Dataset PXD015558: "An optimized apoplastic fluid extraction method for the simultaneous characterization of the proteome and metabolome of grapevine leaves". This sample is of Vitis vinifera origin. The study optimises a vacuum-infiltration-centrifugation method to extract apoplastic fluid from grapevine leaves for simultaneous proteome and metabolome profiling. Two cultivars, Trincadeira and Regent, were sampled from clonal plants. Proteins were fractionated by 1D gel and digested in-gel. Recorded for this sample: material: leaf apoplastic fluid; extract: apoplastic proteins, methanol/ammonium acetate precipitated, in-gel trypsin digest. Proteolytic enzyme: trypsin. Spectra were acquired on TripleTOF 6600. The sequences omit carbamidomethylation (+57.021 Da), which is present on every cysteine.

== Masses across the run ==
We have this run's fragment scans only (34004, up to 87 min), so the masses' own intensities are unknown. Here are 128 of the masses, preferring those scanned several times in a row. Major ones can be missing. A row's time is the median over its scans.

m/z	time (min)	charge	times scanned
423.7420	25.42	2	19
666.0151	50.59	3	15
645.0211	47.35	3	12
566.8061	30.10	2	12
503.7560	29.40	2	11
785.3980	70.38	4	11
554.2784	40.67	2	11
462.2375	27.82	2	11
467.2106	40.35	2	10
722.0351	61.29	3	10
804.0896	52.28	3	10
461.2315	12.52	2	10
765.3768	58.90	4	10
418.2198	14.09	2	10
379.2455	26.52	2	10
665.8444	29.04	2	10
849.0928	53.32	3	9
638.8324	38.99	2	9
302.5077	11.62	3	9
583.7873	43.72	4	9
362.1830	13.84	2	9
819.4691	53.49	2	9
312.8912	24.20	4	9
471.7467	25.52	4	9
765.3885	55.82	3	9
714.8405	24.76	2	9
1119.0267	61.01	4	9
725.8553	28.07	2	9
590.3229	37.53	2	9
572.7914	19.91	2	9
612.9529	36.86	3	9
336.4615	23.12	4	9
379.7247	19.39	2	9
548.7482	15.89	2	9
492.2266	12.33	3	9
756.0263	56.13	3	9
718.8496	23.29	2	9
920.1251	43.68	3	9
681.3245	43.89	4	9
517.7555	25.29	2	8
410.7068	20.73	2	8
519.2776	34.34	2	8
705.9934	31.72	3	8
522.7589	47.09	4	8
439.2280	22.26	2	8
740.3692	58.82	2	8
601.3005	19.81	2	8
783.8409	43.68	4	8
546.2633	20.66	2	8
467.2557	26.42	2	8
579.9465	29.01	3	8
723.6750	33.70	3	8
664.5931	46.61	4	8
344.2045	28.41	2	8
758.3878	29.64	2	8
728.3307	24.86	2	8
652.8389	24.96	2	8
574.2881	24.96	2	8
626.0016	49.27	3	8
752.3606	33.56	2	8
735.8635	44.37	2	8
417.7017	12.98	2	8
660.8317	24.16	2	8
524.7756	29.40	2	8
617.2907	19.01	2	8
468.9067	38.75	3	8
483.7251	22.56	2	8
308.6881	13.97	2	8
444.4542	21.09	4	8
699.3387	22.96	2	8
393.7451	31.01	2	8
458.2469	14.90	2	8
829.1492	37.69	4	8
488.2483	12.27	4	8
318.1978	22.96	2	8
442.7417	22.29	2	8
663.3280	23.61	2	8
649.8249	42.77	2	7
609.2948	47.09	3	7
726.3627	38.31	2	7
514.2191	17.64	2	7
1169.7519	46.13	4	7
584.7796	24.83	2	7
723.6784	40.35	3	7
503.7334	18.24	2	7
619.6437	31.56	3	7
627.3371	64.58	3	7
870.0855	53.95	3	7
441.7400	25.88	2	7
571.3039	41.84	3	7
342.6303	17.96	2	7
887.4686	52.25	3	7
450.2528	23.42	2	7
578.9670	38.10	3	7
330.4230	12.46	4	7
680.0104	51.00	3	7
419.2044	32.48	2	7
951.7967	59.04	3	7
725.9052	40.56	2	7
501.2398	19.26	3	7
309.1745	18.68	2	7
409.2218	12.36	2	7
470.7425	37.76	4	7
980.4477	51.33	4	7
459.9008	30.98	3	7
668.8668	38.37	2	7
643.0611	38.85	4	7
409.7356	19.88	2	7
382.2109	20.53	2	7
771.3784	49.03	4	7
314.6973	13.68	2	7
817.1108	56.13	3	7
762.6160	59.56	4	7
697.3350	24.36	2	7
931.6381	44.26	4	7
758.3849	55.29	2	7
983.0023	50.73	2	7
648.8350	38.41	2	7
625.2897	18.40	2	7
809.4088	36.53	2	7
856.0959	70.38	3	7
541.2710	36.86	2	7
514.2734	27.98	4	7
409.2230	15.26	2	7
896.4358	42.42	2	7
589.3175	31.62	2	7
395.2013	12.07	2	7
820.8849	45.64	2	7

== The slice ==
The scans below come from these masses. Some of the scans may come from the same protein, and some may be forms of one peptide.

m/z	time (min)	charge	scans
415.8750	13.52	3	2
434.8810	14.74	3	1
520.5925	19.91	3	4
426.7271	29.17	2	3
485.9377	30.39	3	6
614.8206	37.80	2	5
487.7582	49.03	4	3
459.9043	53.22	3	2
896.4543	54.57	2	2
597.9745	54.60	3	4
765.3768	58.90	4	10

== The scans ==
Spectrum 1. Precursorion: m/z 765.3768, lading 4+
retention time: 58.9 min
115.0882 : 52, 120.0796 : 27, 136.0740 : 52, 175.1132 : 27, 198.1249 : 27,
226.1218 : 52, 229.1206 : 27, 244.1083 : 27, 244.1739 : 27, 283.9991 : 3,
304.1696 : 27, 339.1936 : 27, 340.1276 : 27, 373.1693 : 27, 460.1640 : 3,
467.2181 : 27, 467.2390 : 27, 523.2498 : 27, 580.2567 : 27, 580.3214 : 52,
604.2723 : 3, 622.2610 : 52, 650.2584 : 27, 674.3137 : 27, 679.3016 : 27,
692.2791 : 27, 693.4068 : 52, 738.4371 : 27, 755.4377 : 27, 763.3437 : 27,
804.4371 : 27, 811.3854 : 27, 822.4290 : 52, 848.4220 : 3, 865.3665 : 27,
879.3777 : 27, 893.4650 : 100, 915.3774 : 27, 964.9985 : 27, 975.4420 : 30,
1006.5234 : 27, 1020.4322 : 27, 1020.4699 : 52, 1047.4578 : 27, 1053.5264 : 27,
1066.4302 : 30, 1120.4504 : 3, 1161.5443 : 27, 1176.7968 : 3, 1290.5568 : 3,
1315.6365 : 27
Annotated peaks: 175.1132 y1 +R, 304.1696 y2 +E, 467.2181 y3 +Y, 580.3214 y4 +I, 693.4068 y5 +L, 822.4290 y6 +E, 893.4650 y7 +A, 1006.5234 y8 +L, 340.1276 b3 +SHD, 244.1083 b4++ +F, 650.2584 b5 +Y, 763.3437 b6 +I, 804.4371 y6-H2O, 373.1693 b6-H2O++, 622.2610 a5, 198.1249 internal-PQ-CO, 226.1218 internal-PQ, 120.0796 immonium F, 136.0740 immonium Y
Call: SHDFYITGESYAGHYVPQLAELIYER
Confidence: 0.90
From: Carboxypeptidase (SCPL35_3, A0A438ECZ7)

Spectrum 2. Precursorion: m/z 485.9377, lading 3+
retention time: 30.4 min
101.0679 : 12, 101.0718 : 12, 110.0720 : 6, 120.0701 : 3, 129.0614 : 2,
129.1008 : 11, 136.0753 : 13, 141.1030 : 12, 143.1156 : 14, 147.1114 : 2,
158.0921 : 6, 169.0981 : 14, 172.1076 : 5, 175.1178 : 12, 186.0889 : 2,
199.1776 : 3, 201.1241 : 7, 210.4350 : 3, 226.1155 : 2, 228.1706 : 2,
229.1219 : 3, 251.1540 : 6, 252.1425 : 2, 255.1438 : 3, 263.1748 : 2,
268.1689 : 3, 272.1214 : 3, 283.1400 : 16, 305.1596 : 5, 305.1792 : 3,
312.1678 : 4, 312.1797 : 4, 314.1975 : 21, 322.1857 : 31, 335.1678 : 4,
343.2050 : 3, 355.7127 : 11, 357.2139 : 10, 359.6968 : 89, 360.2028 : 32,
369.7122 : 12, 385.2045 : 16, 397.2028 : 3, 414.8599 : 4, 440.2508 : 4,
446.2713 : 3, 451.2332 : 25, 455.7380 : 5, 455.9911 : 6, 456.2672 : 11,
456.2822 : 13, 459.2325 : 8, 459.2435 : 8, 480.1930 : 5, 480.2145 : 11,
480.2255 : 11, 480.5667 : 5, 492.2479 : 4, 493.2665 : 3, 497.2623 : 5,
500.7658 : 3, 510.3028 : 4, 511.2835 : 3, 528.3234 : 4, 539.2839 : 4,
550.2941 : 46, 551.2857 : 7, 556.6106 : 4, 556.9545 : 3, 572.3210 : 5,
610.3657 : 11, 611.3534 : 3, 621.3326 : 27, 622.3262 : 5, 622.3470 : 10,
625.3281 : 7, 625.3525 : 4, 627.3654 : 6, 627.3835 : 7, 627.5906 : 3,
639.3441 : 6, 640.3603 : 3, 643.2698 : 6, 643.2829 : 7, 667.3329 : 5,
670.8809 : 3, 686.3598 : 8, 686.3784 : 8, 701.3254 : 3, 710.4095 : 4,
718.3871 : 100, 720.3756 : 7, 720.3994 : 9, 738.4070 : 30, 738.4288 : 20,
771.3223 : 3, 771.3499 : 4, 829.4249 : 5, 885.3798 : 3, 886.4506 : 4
Annotated peaks: 175.1178 y1 +R, 322.1857 y2 +F, 451.2332 y3 +E, 226.1155 y3++, 550.2941 y4 +V, 621.3326 y5 +A, 718.3871 y6 +P, 359.6968 y6++, 500.7658 y9++ +PGQ, 228.1706 b2 +VK, 343.2050 b3 +D, 172.1076 b3++, 456.2822 b4 +L, 610.3657 b6 +PG, 738.4070 b7 +Q, 369.7122 b7++, 158.0921 y1-NH3, 305.1596 y2-NH3, 829.4249 y7-NH3, 886.4506 y8-NH3, 492.2479 y9-NH3++, 268.1689 b5-H2O++, 720.3994 b7-H2O, 710.4095 a7, 141.1030 internal-PA-CO, 169.0981 internal-PA, 186.0889 internal-GQ, 201.1241 internal-DL-CO, 229.1219 internal-DL, 283.1400 internal-PGQ, 357.2139 internal-KDL, 397.2028 internal-PAVE, 101.0718 immonium Q, 360.2028 y6++ isotope, 622.3262 y5 isotope
Call: VKDLPGQPAVEFR
Confidence: 0.99
From: Carboxypeptidase (SCPL35_3, A0A438ECZ7)

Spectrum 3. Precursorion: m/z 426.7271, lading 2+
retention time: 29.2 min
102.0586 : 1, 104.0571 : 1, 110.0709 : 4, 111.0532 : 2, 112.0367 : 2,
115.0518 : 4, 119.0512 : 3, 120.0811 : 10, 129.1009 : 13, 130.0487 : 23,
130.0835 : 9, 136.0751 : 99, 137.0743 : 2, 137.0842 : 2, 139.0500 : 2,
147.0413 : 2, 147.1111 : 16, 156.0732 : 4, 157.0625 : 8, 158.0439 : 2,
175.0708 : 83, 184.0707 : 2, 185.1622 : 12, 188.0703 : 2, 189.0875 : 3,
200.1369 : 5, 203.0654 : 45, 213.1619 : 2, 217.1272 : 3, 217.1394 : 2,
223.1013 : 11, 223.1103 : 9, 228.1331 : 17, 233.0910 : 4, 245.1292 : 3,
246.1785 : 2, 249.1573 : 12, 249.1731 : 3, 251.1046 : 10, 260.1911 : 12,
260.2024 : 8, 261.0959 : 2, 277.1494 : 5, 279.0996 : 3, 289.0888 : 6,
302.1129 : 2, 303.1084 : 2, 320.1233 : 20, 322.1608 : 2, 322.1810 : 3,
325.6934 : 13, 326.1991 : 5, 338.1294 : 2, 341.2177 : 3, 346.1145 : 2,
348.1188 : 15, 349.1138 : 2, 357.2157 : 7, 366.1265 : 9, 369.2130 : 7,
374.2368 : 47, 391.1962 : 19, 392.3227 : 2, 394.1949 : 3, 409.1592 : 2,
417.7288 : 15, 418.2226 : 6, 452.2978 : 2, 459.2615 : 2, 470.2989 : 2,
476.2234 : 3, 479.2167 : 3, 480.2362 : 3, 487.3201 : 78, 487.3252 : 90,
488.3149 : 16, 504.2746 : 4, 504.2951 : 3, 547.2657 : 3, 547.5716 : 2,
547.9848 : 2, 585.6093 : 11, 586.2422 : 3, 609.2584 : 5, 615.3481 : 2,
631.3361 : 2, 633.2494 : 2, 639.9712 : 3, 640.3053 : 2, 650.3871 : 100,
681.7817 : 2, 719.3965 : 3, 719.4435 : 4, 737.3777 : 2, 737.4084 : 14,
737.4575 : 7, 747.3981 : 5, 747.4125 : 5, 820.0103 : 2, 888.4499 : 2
Annotated peaks: 147.1111 y1 +K, 260.2024 y2 +L, 374.2368 y3 +N, 487.3252 y4 +I, 650.3871 y5 +Y, 325.6934 y5++, 737.4084 y6 +S, 369.2130 y6++, 203.0654 b2 +DS, 366.1265 b3 +Y, 479.2167 b4 +I, 129.1009 y1-H2O, 130.0835 y1-NH3, 357.2157 y3-NH3, 470.2989 y4-NH3, 719.3965 y6-H2O, 348.1188 b3-H2O, 175.0708 a2, 338.1294 a3, 417.7288 precursor-H2O++, 418.2226 precursor-NH3++, 200.1369 internal-IN-CO, 223.1103 internal-SY-CO, 228.1331 internal-IN, 233.0910 internal-SY-H2O, 249.1573 internal-YI-CO, 251.1046 internal-SY, 277.1494 internal-YI, 341.2177 internal-INL, 391.1962 internal-YIN, 504.2746 internal-YINL, 136.0751 immonium Y, 326.1991 y5++ isotope
Call: DSYINLK
Confidence: 0.98
From: Carboxypeptidase (SCPL35_3, A0A438ECZ7)

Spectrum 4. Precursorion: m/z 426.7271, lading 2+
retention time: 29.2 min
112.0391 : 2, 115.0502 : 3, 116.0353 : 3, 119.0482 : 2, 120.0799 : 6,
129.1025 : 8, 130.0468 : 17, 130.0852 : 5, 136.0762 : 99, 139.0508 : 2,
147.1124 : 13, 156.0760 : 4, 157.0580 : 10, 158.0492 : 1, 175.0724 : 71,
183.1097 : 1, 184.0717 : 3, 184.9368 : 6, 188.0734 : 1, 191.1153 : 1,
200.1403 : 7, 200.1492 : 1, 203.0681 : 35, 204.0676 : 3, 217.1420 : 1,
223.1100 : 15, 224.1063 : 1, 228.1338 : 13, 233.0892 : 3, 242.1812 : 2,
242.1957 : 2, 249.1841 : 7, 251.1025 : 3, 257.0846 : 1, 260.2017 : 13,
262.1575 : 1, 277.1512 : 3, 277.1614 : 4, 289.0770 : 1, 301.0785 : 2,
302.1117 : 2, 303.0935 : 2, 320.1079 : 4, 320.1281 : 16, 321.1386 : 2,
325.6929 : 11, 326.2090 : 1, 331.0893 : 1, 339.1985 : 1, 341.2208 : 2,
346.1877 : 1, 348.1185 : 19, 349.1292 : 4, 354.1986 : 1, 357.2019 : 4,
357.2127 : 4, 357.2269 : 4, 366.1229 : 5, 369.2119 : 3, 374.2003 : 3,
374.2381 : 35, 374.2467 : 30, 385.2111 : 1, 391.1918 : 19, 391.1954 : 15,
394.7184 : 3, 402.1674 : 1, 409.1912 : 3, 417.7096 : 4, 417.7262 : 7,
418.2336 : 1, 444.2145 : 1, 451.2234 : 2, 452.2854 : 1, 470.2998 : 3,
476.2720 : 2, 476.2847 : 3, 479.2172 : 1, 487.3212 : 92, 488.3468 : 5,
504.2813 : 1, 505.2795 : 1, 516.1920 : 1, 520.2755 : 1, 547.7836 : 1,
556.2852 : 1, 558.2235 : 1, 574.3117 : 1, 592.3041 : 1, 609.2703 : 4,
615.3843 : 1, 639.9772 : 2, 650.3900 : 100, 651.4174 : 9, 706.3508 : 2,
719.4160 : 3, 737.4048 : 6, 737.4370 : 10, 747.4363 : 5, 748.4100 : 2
The same precursor as scan 3 and at about the same time. Recurring here: that scan's y1, y2, y3, y4, y5, y5++, y6 and y6++.
Annotated peaks: 147.1124 y1 +K, 260.2017 y2 +L, 374.2381 y3 +N, 487.3212 y4 +I, 650.3900 y5 +Y, 325.6929 y5++, 737.4048 y6 +S, 369.2119 y6++, 203.0681 b2 +DS, 366.1229 b3 +Y, 479.2172 b4 +I, 706.3508 b6 +NL, 129.1025 y1-H2O, 130.0852 y1-NH3, 242.1812 y2-H2O, 357.2127 y3-NH3, 470.2998 y4-NH3, 719.4160 y6-H2O, 348.1185 b3-H2O, 175.0724 a2, 451.2234 a4, 417.7262 precursor-H2O++, 200.1403 internal-IN-CO, 223.1100 internal-SY-CO, 228.1338 internal-IN, 233.0892 internal-SY-H2O, 251.1025 internal-SY, 277.1512 internal-YI, 341.2208 internal-INL, 391.1954 internal-YIN, 504.2813 internal-YINL, 136.0762 immonium Y, 204.0676 b2 isotope, 418.2336 precursor-H2O++ isotope
Call: DSYINLK
Confidence: 0.99
From: Carboxypeptidase (SCPL35_3, A0A438ECZ7)

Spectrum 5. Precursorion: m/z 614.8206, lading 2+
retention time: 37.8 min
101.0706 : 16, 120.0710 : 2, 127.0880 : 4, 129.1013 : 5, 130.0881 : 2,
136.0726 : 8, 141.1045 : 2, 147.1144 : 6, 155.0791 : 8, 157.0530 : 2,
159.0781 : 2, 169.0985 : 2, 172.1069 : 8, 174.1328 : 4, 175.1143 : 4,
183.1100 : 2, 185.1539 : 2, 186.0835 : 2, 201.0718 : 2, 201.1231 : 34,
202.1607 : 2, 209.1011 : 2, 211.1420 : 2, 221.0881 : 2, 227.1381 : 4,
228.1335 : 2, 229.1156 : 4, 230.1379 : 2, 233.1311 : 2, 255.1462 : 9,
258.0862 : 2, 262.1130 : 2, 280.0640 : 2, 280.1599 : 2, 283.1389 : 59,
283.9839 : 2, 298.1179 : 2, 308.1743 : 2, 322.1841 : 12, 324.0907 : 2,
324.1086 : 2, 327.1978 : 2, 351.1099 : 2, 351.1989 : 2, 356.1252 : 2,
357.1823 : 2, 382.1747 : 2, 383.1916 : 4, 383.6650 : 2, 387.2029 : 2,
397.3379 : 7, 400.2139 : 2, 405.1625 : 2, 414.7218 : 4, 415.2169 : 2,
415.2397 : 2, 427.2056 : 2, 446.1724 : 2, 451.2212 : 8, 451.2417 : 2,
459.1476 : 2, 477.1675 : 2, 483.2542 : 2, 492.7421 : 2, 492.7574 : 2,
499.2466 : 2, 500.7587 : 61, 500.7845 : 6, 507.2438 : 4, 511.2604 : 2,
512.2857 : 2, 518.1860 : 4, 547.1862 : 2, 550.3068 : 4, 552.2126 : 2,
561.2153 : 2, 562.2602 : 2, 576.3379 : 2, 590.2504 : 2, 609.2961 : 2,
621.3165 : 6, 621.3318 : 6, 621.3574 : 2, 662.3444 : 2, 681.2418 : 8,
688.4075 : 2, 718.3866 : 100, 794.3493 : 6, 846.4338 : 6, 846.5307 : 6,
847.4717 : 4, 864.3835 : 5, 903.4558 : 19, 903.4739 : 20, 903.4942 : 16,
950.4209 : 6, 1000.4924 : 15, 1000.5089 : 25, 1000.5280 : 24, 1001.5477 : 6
Compared with scan 2, the neutral mass is about 227.16 Da lighter. Recurring here: that scan's y1, y2, y3, y4, y5, y6 and y9++. Moved by the same mass: that scan's b4 to 229.1156 (b2 here), b6 to 383.1916 (b4 here).
Annotated peaks: 175.1143 y1 +R, 322.1841 y2 +F, 451.2212 y3 +E, 550.3068 y4 +V, 621.3318 y5 +A, 718.3866 y6 +P, 846.4338 y7 +Q, 903.4739 y8 +G, 1000.5280 y9 +P, 500.7587 y9++, 229.1156 b2 +DL, 383.1916 b4 +PG, 511.2604 b5 +Q, 414.7218 y7-H2O++, 415.2169 y7-NH3++, 201.1231 a2, 483.2542 a5, 127.0880 internal-PG-CO, 141.1045 internal-PA-CO, 155.0791 internal-PG, 169.0985 internal-PA, 186.0835 internal-GQ, 211.1420 internal-LP, 283.1389 internal-PGQ, 101.0706 immonium Q, 1001.5477 y9 isotope
Call: DLPGQPAVEFR
Confidence: 0.99
From: Carboxypeptidase (SCPL35_3, A0A438ECZ7)

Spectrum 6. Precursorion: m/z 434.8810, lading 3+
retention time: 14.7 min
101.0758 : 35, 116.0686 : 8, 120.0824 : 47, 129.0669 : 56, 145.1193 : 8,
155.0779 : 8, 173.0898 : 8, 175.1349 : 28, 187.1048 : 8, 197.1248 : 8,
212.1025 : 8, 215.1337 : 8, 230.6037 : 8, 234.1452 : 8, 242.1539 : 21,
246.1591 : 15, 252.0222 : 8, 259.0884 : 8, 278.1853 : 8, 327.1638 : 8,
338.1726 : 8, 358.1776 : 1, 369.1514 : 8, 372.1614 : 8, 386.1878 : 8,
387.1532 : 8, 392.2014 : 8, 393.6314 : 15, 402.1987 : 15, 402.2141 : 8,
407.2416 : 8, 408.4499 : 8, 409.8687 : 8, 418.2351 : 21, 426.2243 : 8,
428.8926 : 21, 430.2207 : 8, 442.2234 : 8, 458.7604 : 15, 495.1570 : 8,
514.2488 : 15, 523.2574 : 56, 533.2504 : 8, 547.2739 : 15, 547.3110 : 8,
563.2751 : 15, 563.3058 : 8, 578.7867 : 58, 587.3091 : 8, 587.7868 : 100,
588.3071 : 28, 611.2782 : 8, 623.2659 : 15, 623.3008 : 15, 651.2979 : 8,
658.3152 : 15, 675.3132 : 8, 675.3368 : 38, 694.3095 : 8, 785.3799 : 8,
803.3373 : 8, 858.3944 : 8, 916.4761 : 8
Annotated peaks: 418.2351 y3 +KDR, 547.2739 y4 +E, 675.3368 y5 +Q, 338.1726 y5++, 402.1987 y6++ +Q, 916.4761 y7 +L, 523.2574 y8++ +E, 587.7868 y9++ +E, 623.3008 y10++ +A, 129.0669 b2 +GA, 387.1532 b4 +EE, 658.3152 y5-NH3, 785.3799 y6-H2O, 514.2488 y8-H2O++, 578.7867 y9-H2O++, 611.2782 b6-NH3, 259.0884 internal-EE
Call: GAEELQQEKDR
Confidence: 0.99
From: Carboxypeptidase (SCPL35_3, A0A438ECZ7)

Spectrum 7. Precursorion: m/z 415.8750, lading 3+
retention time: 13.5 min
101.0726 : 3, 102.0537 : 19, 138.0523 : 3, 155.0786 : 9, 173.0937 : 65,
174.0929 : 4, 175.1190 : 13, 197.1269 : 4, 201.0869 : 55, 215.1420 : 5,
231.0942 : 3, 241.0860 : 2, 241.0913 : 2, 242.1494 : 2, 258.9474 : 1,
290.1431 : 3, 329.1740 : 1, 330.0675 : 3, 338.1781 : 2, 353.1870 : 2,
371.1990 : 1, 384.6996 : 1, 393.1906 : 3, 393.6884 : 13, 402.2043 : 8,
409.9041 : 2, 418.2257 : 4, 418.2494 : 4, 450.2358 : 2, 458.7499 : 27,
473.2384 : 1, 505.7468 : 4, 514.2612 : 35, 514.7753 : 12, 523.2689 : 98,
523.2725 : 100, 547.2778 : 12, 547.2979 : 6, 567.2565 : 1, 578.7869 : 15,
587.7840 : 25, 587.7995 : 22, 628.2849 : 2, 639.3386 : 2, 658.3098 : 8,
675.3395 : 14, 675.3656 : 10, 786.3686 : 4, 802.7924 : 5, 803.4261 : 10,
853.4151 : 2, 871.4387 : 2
Compared with scan 6, the neutral mass is about 57.02 Da lighter. Shared peaks include that scan's y4, y5, y5++, y6++, y8++ and y9++.
Annotated peaks: 175.1190 y1 +R, 290.1431 y2 +D, 418.2494 y3 +K, 547.2778 y4 +E, 675.3395 y5 +Q, 338.1781 y5++, 803.4261 y6 +Q, 402.2043 y6++, 458.7499 y7++ +L, 523.2689 y8++ +E, 587.7840 y9++ +E, 201.0869 b2 +AE, 658.3098 y5-NH3, 329.1740 y5-H2O++, 786.3686 y6-NH3, 393.1906 y6-H2O++, 393.6884 y6-NH3++, 450.2358 y7-NH3++, 514.2612 y8-H2O++, 578.7869 y9-H2O++, 173.0937 a2, 242.1494 internal-LQ, 353.1870 internal-ELQ-H2O, 371.1990 internal-ELQ, 101.0726 immonium Q, 102.0537 immonium E
Call: AEELQQEKDR
Confidence: 0.99
From: Carboxypeptidase (SCPL35_3, A0A438ECZ7)

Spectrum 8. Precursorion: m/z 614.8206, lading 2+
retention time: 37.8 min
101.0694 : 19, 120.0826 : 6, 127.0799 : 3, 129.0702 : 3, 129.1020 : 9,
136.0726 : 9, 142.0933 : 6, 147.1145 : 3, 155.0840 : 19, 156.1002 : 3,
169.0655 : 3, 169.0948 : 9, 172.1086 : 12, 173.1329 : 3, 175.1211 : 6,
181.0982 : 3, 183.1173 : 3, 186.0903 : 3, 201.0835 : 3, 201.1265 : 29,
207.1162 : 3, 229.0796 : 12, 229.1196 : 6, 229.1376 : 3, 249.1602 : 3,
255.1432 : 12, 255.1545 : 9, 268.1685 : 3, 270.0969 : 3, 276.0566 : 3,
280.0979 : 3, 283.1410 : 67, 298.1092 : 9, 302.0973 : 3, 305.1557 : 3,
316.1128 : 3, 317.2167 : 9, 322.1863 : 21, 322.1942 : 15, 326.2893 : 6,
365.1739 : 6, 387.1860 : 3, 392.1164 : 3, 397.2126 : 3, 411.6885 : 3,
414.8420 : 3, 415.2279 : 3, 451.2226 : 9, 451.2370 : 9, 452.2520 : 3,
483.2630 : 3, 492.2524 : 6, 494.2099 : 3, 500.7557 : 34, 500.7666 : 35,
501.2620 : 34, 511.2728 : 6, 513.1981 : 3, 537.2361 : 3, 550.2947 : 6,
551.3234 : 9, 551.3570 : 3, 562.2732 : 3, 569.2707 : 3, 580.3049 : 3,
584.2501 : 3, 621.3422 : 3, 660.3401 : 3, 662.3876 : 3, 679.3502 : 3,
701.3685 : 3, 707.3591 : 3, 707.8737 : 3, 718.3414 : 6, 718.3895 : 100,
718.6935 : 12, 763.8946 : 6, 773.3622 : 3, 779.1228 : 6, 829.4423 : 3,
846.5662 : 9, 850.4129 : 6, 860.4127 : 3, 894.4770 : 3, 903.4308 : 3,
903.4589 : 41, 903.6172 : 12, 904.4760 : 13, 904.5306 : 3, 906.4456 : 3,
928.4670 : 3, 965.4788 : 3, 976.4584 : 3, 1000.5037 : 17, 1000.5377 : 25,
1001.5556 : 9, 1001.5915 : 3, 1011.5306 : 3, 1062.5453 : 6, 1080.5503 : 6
Same precursor as scan 5 and at about the same time. Shared peaks include that scan's b5, y2, y4, y5, y6, y8, y9 and y9++.
Annotated peaks: 175.1211 y1 +R, 322.1863 y2 +F, 451.2370 y3 +E, 550.2947 y4 +V, 621.3422 y5 +A, 718.3895 y6 +P, 903.4589 y8 +GQ, 452.2520 y8++, 1000.5377 y9 +P, 500.7666 y9++, 229.1196 b2 +DL, 511.2728 b5 +PGQ, 679.3502 b7 +PA, 305.1557 y2-NH3, 701.3685 y6-NH3, 829.4423 y7-NH3, 415.2279 y7-NH3++, 492.2524 y9-NH3++, 365.1739 b4-H2O, 494.2099 b5-NH3, 201.1265 a2, 483.2630 a5, 268.1685 internal-LPG, 283.1410 internal-PGQ, 397.2126 internal-PAVE, 101.0694 immonium Q, 120.0826 immonium F, 501.2620 y9++ isotope, 904.4760 y8 isotope, 1001.5556 y9 isotope
Call: DLPGQPAVEFR
Confidence: 0.99
From: Carboxypeptidase (SCPL35_3, A0A438ECZ7)

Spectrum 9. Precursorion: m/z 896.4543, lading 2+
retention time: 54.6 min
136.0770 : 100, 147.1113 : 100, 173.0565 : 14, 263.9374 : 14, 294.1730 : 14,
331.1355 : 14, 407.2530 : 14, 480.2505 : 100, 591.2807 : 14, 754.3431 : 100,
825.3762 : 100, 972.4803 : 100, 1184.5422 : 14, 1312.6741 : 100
Annotated peaks: 147.1113 y1 +K, 294.1730 y2 +F, 480.2505 y3 +W, 754.3431 b7, 825.3762 b8 +A, 972.4803 b9 +F, 1312.6741 b12 +LVQ, 591.2807 y4-NH3
Call: ITAEDSHAFLVQWFK
Confidence: 0.90
From: Carboxypeptidase (SCPL35_3, A0A438ECZ7)

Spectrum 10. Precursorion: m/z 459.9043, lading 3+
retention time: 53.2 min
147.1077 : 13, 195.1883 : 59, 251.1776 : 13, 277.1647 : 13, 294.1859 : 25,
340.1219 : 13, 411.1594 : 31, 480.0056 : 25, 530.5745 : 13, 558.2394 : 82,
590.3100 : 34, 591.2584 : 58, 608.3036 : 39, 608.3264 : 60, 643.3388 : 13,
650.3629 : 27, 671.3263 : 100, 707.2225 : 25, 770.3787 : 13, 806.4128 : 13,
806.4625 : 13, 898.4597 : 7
Annotated peaks: 147.1077 y1 +K, 294.1859 y2 +F, 608.3264 y4 +QW, 340.1219 b3 +DSH, 411.1594 b4 +A, 558.2394 b5 +F, 671.3263 b6 +L, 770.3787 b7 +V, 898.4597 b8 +Q, 277.1647 y2-NH3, 590.3100 y4-H2O
Call: DSHAFLVQWFK
Confidence: 0.99
From: Carboxypeptidase (SCPL35_3, A0A438ECZ7)

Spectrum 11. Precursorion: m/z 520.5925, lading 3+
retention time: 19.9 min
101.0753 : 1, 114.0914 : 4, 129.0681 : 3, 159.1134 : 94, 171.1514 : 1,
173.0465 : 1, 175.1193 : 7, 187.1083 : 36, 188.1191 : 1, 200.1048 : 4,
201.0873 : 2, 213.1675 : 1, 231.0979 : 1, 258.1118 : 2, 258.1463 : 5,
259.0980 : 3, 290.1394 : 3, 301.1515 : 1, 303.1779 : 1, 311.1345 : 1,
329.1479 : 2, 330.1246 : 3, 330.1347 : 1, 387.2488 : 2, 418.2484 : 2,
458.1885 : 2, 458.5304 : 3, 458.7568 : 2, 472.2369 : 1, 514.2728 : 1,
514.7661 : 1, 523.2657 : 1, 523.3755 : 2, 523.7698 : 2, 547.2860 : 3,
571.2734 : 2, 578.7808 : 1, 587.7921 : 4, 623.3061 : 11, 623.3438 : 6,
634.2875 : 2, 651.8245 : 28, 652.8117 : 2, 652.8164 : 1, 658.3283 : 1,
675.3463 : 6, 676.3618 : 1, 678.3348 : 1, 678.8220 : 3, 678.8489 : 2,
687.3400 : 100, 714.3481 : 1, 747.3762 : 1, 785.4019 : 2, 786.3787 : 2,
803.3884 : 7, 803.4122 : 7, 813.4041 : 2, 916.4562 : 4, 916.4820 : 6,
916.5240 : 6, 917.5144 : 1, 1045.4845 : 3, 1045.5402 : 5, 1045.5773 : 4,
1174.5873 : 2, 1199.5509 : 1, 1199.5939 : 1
Compared with scan 6, the neutral mass is about 257.13 Da heavier. Shared peaks include that scan's y4, y5, y7, y8++, y9++ and y10++.
Annotated peaks: 175.1193 y1 +R, 290.1394 y2 +D, 418.2484 y3 +K, 547.2860 y4 +E, 675.3463 y5 +Q, 803.4122 y6 +Q, 916.4820 y7 +L, 458.7568 y7++, 1045.5402 y8 +E, 523.2657 y8++, 1174.5873 y9 +E, 587.7921 y9++, 623.3061 y10++ +A, 651.8245 y11++ +G, 687.3400 y12++ +A, 187.1083 b2 +SV, 258.1463 b3 +A, 658.3283 y5-NH3, 785.4019 y6-H2O, 786.3787 y6-NH3, 514.2728 y8-H2O++, 514.7661 y8-NH3++, 578.7808 y9-H2O++, 678.3348 y12-H2O++, 678.8220 y12-NH3++, 159.1134 a2, 129.0681 internal-AG, 200.1048 internal-AGA, 201.0873 internal-AE, 231.0979 internal-EE-CO, 258.1118 internal-QE, 259.0980 internal-EE, 329.1479 internal-AGAE, 330.1347 internal-AEE
Call: SVAGAEELQQEKDR
Confidence: 0.99
From: Carboxypeptidase (SCPL35_3, A0A438ECZ7)

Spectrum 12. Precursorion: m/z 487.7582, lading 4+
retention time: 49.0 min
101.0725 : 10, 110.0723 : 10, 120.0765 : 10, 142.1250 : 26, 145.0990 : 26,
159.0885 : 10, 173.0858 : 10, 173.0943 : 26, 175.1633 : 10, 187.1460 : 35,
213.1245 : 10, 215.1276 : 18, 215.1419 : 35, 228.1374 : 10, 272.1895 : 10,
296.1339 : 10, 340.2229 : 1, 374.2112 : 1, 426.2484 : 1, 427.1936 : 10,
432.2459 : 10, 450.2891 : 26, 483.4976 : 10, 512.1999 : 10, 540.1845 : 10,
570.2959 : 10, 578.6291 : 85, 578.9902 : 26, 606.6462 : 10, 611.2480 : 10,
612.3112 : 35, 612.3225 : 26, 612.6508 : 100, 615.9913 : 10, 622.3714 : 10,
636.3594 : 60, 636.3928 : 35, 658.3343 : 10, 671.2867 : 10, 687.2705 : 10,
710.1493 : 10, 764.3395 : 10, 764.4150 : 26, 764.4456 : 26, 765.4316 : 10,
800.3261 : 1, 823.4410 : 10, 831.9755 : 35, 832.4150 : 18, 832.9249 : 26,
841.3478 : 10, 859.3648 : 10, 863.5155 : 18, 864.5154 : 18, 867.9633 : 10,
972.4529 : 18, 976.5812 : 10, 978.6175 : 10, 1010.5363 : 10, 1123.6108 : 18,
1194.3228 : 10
Annotated peaks: 450.2891 y3 +FKR, 636.3594 y4 +W, 764.4150 y5 +Q, 863.5155 y6 +V, 432.2459 y6++, 976.5812 y7 +L, 1123.6108 y8 +F, 578.6291 y14+++, 612.3112 y15+++ +T, 215.1419 b2 +IT, 972.4529 b9, 374.2112 y5-NH3++, 823.4410 y13-NH3++, 187.1460 a2, 483.4976 precursor-NH3++++, 296.1339 internal-SHA, 101.0725 immonium Q, 110.0723 immonium H, 765.4316 y5 isotope, 864.5154 y6 isotope
Call: ITAEDSHAFLVQWFKR
Confidence: 0.99
From: Carboxypeptidase (SCPL35_3, A0A438ECZ7)

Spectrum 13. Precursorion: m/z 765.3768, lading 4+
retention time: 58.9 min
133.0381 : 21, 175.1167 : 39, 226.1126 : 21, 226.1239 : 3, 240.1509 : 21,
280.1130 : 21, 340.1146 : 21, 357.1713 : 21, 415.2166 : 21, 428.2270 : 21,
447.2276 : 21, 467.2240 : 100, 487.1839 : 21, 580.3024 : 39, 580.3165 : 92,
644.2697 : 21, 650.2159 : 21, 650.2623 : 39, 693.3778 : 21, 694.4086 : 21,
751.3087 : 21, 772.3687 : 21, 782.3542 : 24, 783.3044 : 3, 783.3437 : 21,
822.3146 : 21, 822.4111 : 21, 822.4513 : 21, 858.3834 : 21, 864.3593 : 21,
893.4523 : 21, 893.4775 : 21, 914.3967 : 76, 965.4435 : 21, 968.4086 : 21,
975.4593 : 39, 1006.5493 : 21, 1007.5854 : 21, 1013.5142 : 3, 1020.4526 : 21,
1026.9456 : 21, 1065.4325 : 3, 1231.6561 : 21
Same precursor as scan 1 and at about the same time. Shared peaks include that scan's b5, y1, y3 and y7.
Annotated peaks: 175.1167 y1 +R, 467.2240 y3 +YE, 580.3024 y4 +I, 693.3778 y5 +L, 822.4513 y6 +E, 893.4775 y7 +A, 447.2276 y7++, 1006.5493 y8 +L, 1231.6561 y10 +PQ, 340.1146 b3 +SHD, 487.1839 b4 +F, 650.2623 b5 +Y, 864.3593 b7 +IT, 783.3437 b14++, 914.3967 b16++ +YV, 1026.9456 b18++ +PQ, 226.1126 internal-PQ
Call: SHDFYITGESYAGHYVPQLAELIYER
Confidence: 0.90
From: Carboxypeptidase (SCPL35_3, A0A438ECZ7)

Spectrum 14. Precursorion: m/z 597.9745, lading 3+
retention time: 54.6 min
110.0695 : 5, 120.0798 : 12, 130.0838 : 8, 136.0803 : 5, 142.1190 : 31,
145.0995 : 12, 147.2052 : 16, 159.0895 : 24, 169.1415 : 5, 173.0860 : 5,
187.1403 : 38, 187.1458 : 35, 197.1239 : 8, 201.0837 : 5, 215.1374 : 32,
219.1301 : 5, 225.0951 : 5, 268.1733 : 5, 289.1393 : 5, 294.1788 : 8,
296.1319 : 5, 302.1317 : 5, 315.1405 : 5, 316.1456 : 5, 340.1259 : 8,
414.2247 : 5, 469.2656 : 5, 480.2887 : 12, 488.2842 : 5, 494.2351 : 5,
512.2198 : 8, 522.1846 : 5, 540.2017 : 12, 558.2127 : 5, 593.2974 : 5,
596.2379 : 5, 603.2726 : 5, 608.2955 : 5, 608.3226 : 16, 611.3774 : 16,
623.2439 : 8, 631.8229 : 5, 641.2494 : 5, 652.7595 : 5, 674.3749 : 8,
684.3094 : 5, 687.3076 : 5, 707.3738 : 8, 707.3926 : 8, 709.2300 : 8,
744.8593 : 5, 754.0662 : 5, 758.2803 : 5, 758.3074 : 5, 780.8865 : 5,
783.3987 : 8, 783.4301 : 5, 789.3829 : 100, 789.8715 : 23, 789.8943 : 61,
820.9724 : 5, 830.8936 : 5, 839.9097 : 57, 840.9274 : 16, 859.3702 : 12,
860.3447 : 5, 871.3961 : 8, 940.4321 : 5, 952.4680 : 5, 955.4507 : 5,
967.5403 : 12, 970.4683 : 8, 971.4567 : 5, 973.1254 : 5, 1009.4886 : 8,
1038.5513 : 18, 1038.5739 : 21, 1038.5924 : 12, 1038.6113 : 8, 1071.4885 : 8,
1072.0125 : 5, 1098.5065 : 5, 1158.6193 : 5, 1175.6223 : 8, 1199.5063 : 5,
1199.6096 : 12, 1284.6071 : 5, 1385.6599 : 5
Relative to scan 12, this peptide measures about 156.10 Da lighter. Recurring here: that scan's b2. Shifted by that mass: that scan's y3 to 294.1788 (y2 here), y5 to 608.3226 (y4 here).
Annotated peaks: 294.1788 y2 +FK, 608.3226 y4 +QW, 707.3926 y5 +V, 967.5403 y7 +FL, 1038.5739 y8 +A, 1175.6223 y9 +H, 631.8229 y10++ +S, 789.3829 y13++ +AED, 839.9097 y14++ +T, 215.1374 b2 +IT, 130.0838 y1-NH3, 1158.6193 y9-NH3, 744.8593 y12-H2O++, 780.8865 y13-NH3++, 830.8936 y14-H2O++, 197.1239 b2-H2O, 512.2198 b5-H2O, 187.1458 a2, 201.0837 internal-AE, 225.0951 internal-SH, 296.1319 internal-SHA, 302.1317 internal-TAE, 315.1405 internal-QW, 340.1259 internal-DSH, 488.2842 internal-FLVQ, 110.0695 immonium H, 120.0798 immonium F, 159.0895 immonium W, 789.8715 y13++ isotope, 789.8943 y13++ isotope
Call: ITAEDSHAFLVQWFK
Confidence: 0.99
From: Carboxypeptidase (SCPL35_3, A0A438ECZ7)

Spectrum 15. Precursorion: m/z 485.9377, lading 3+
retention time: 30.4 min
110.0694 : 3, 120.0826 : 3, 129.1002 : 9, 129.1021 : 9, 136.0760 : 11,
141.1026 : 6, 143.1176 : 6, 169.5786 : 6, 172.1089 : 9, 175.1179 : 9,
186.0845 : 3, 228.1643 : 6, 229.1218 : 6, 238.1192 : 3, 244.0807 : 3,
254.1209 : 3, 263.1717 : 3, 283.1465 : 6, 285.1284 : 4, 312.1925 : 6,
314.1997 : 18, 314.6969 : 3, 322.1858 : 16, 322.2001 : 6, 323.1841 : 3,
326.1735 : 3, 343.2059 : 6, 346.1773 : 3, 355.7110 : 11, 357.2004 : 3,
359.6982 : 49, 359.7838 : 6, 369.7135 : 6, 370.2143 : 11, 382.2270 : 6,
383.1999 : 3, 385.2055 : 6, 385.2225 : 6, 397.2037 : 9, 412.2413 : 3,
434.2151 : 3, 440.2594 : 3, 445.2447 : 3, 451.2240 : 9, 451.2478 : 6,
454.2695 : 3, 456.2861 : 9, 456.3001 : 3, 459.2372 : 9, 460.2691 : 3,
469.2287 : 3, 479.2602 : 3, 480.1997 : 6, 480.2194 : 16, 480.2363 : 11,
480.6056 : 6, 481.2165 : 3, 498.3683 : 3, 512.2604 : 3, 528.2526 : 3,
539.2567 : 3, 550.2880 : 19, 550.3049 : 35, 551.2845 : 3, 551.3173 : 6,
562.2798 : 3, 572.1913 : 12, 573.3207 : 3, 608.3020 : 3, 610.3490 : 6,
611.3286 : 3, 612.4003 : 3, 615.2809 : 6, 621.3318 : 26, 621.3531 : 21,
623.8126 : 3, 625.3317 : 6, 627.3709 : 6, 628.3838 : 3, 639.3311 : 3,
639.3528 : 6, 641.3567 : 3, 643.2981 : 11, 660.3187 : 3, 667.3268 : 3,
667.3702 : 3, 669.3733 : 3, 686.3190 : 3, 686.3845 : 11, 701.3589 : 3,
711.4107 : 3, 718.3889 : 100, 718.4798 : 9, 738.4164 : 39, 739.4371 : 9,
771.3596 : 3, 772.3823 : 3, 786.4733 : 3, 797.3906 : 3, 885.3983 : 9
Same precursor as scan 2 and at about the same time. The peaks in common include that scan's b7++, y1, y2, y3, y4, y5, y6 and y6++.
Annotated peaks: 175.1179 y1 +R, 322.1858 y2 +F, 451.2240 y3 +E, 550.3049 y4 +V, 621.3318 y5 +A, 718.3889 y6 +P, 359.6982 y6++, 228.1643 b2 +VK, 343.2059 b3 +D, 172.1089 b3++, 456.2861 b4 +L, 610.3490 b6 +PG, 738.4164 b7 +Q, 369.7135 b7++, 641.3567 b12++, 434.2151 y3-NH3, 701.3589 y6-NH3, 326.1735 b3-NH3, 445.2447 b9-NH3++, 186.0845 internal-GQ, 229.1218 internal-DL, 397.2037 internal-PAVE, 454.2695 internal-KDLP, 120.0826 immonium F, 323.1841 y2 isotope, 551.3173 y4 isotope
Call: VKDLPGQPAVEFR
Confidence: 0.99
From: Carboxypeptidase (SCPL35_3, A0A438ECZ7)

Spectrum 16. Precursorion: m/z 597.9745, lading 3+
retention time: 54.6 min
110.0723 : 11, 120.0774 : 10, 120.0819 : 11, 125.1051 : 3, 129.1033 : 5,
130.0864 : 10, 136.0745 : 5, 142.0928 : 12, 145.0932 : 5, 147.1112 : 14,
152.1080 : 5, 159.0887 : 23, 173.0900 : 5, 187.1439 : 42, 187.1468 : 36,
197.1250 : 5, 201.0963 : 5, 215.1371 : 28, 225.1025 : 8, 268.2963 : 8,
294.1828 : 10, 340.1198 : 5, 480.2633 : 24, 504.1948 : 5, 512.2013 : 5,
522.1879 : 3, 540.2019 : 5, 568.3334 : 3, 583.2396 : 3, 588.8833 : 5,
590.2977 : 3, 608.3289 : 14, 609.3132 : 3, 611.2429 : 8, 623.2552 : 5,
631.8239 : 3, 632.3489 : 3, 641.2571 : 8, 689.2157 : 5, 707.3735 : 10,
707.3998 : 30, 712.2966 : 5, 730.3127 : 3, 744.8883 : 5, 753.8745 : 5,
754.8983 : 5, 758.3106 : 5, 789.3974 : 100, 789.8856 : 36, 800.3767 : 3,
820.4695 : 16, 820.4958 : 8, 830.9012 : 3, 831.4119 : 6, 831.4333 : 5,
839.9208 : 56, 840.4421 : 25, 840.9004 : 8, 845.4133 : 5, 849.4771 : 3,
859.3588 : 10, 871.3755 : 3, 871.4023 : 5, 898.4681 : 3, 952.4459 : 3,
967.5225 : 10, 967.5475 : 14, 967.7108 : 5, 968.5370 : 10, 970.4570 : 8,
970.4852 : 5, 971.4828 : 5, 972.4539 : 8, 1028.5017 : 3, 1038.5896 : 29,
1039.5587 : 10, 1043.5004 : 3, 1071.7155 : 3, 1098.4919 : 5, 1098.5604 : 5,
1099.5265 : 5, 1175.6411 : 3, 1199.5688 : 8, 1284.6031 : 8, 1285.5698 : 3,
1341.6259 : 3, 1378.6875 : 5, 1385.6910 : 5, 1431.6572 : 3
Same precursor as scan 14 and at about the same time. Recurring here: scan 14's y4, y5, y7, y8, y9, y10++, y13++ and y14++.
Annotated peaks: 147.1112 y1 +K, 294.1828 y2 +F, 480.2633 y3 +W, 608.3289 y4 +Q, 707.3998 y5 +V, 820.4695 y6 +L, 967.5475 y7 +F, 1038.5896 y8 +A, 1175.6411 y9 +H, 631.8239 y10++ +S, 753.8745 y12++ +ED, 789.3974 y13++ +A, 839.9208 y14++ +T, 215.1371 b2 +IT, 972.4539 b9, 129.1033 y1-H2O, 130.0864 y1-NH3, 744.8883 y12-H2O++, 830.9012 y14-H2O++, 831.4119 y14-NH3++, 197.1250 b2-H2O, 187.1439 a2, 173.0900 internal-TA, 225.1025 internal-SH, 110.0723 immonium H, 120.0819 immonium F, 159.0887 immonium W, 789.8856 y13++ isotope, 968.5370 y7 isotope
Call: ITAEDSHAFLVQWFK
Confidence: 0.99
From: Carboxypeptidase (SCPL35_3, A0A438ECZ7)

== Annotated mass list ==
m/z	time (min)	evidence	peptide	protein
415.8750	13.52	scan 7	AEELQQEKDR	Carboxypeptidase (A0A438ECZ7)
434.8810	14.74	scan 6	GAEELQQEKDR	Carboxypeptidase (A0A438ECZ7)
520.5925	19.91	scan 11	SVAGAEELQQEKDR	Carboxypeptidase (A0A438ECZ7)
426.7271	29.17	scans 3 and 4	DSYINLK	Carboxypeptidase (A0A438ECZ7)
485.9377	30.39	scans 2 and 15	VKDLPGQPAVEFR	Carboxypeptidase (A0A438ECZ7)
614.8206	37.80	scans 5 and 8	DLPGQPAVEFR	Carboxypeptidase (A0A438ECZ7)
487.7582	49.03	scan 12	ITAEDSHAFLVQWFKR	Carboxypeptidase (A0A438ECZ7)
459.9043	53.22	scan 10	DSHAFLVQWFK	Carboxypeptidase (A0A438ECZ7)
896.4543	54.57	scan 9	ITAEDSHAFLVQWFK	Carboxypeptidase (A0A438ECZ7)
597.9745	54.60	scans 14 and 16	ITAEDSHAFLVQWFK	Carboxypeptidase (A0A438ECZ7)
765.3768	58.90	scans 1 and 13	SHDFYITGESYAGHYVPQLAELIYER	Carboxypeptidase (A0A438ECZ7)

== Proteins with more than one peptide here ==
- Scans 1, 2, 3, 4, 5, 6, 7, 8, 9, 10, 11, 12, 13, 14, 15 and 16: 10 peptides of Carboxypeptidase (SCPL35_3, A0A438ECZ7). These scans cover residues 28-54, 159-174, 180-205 and 212-218 of its 482 residues.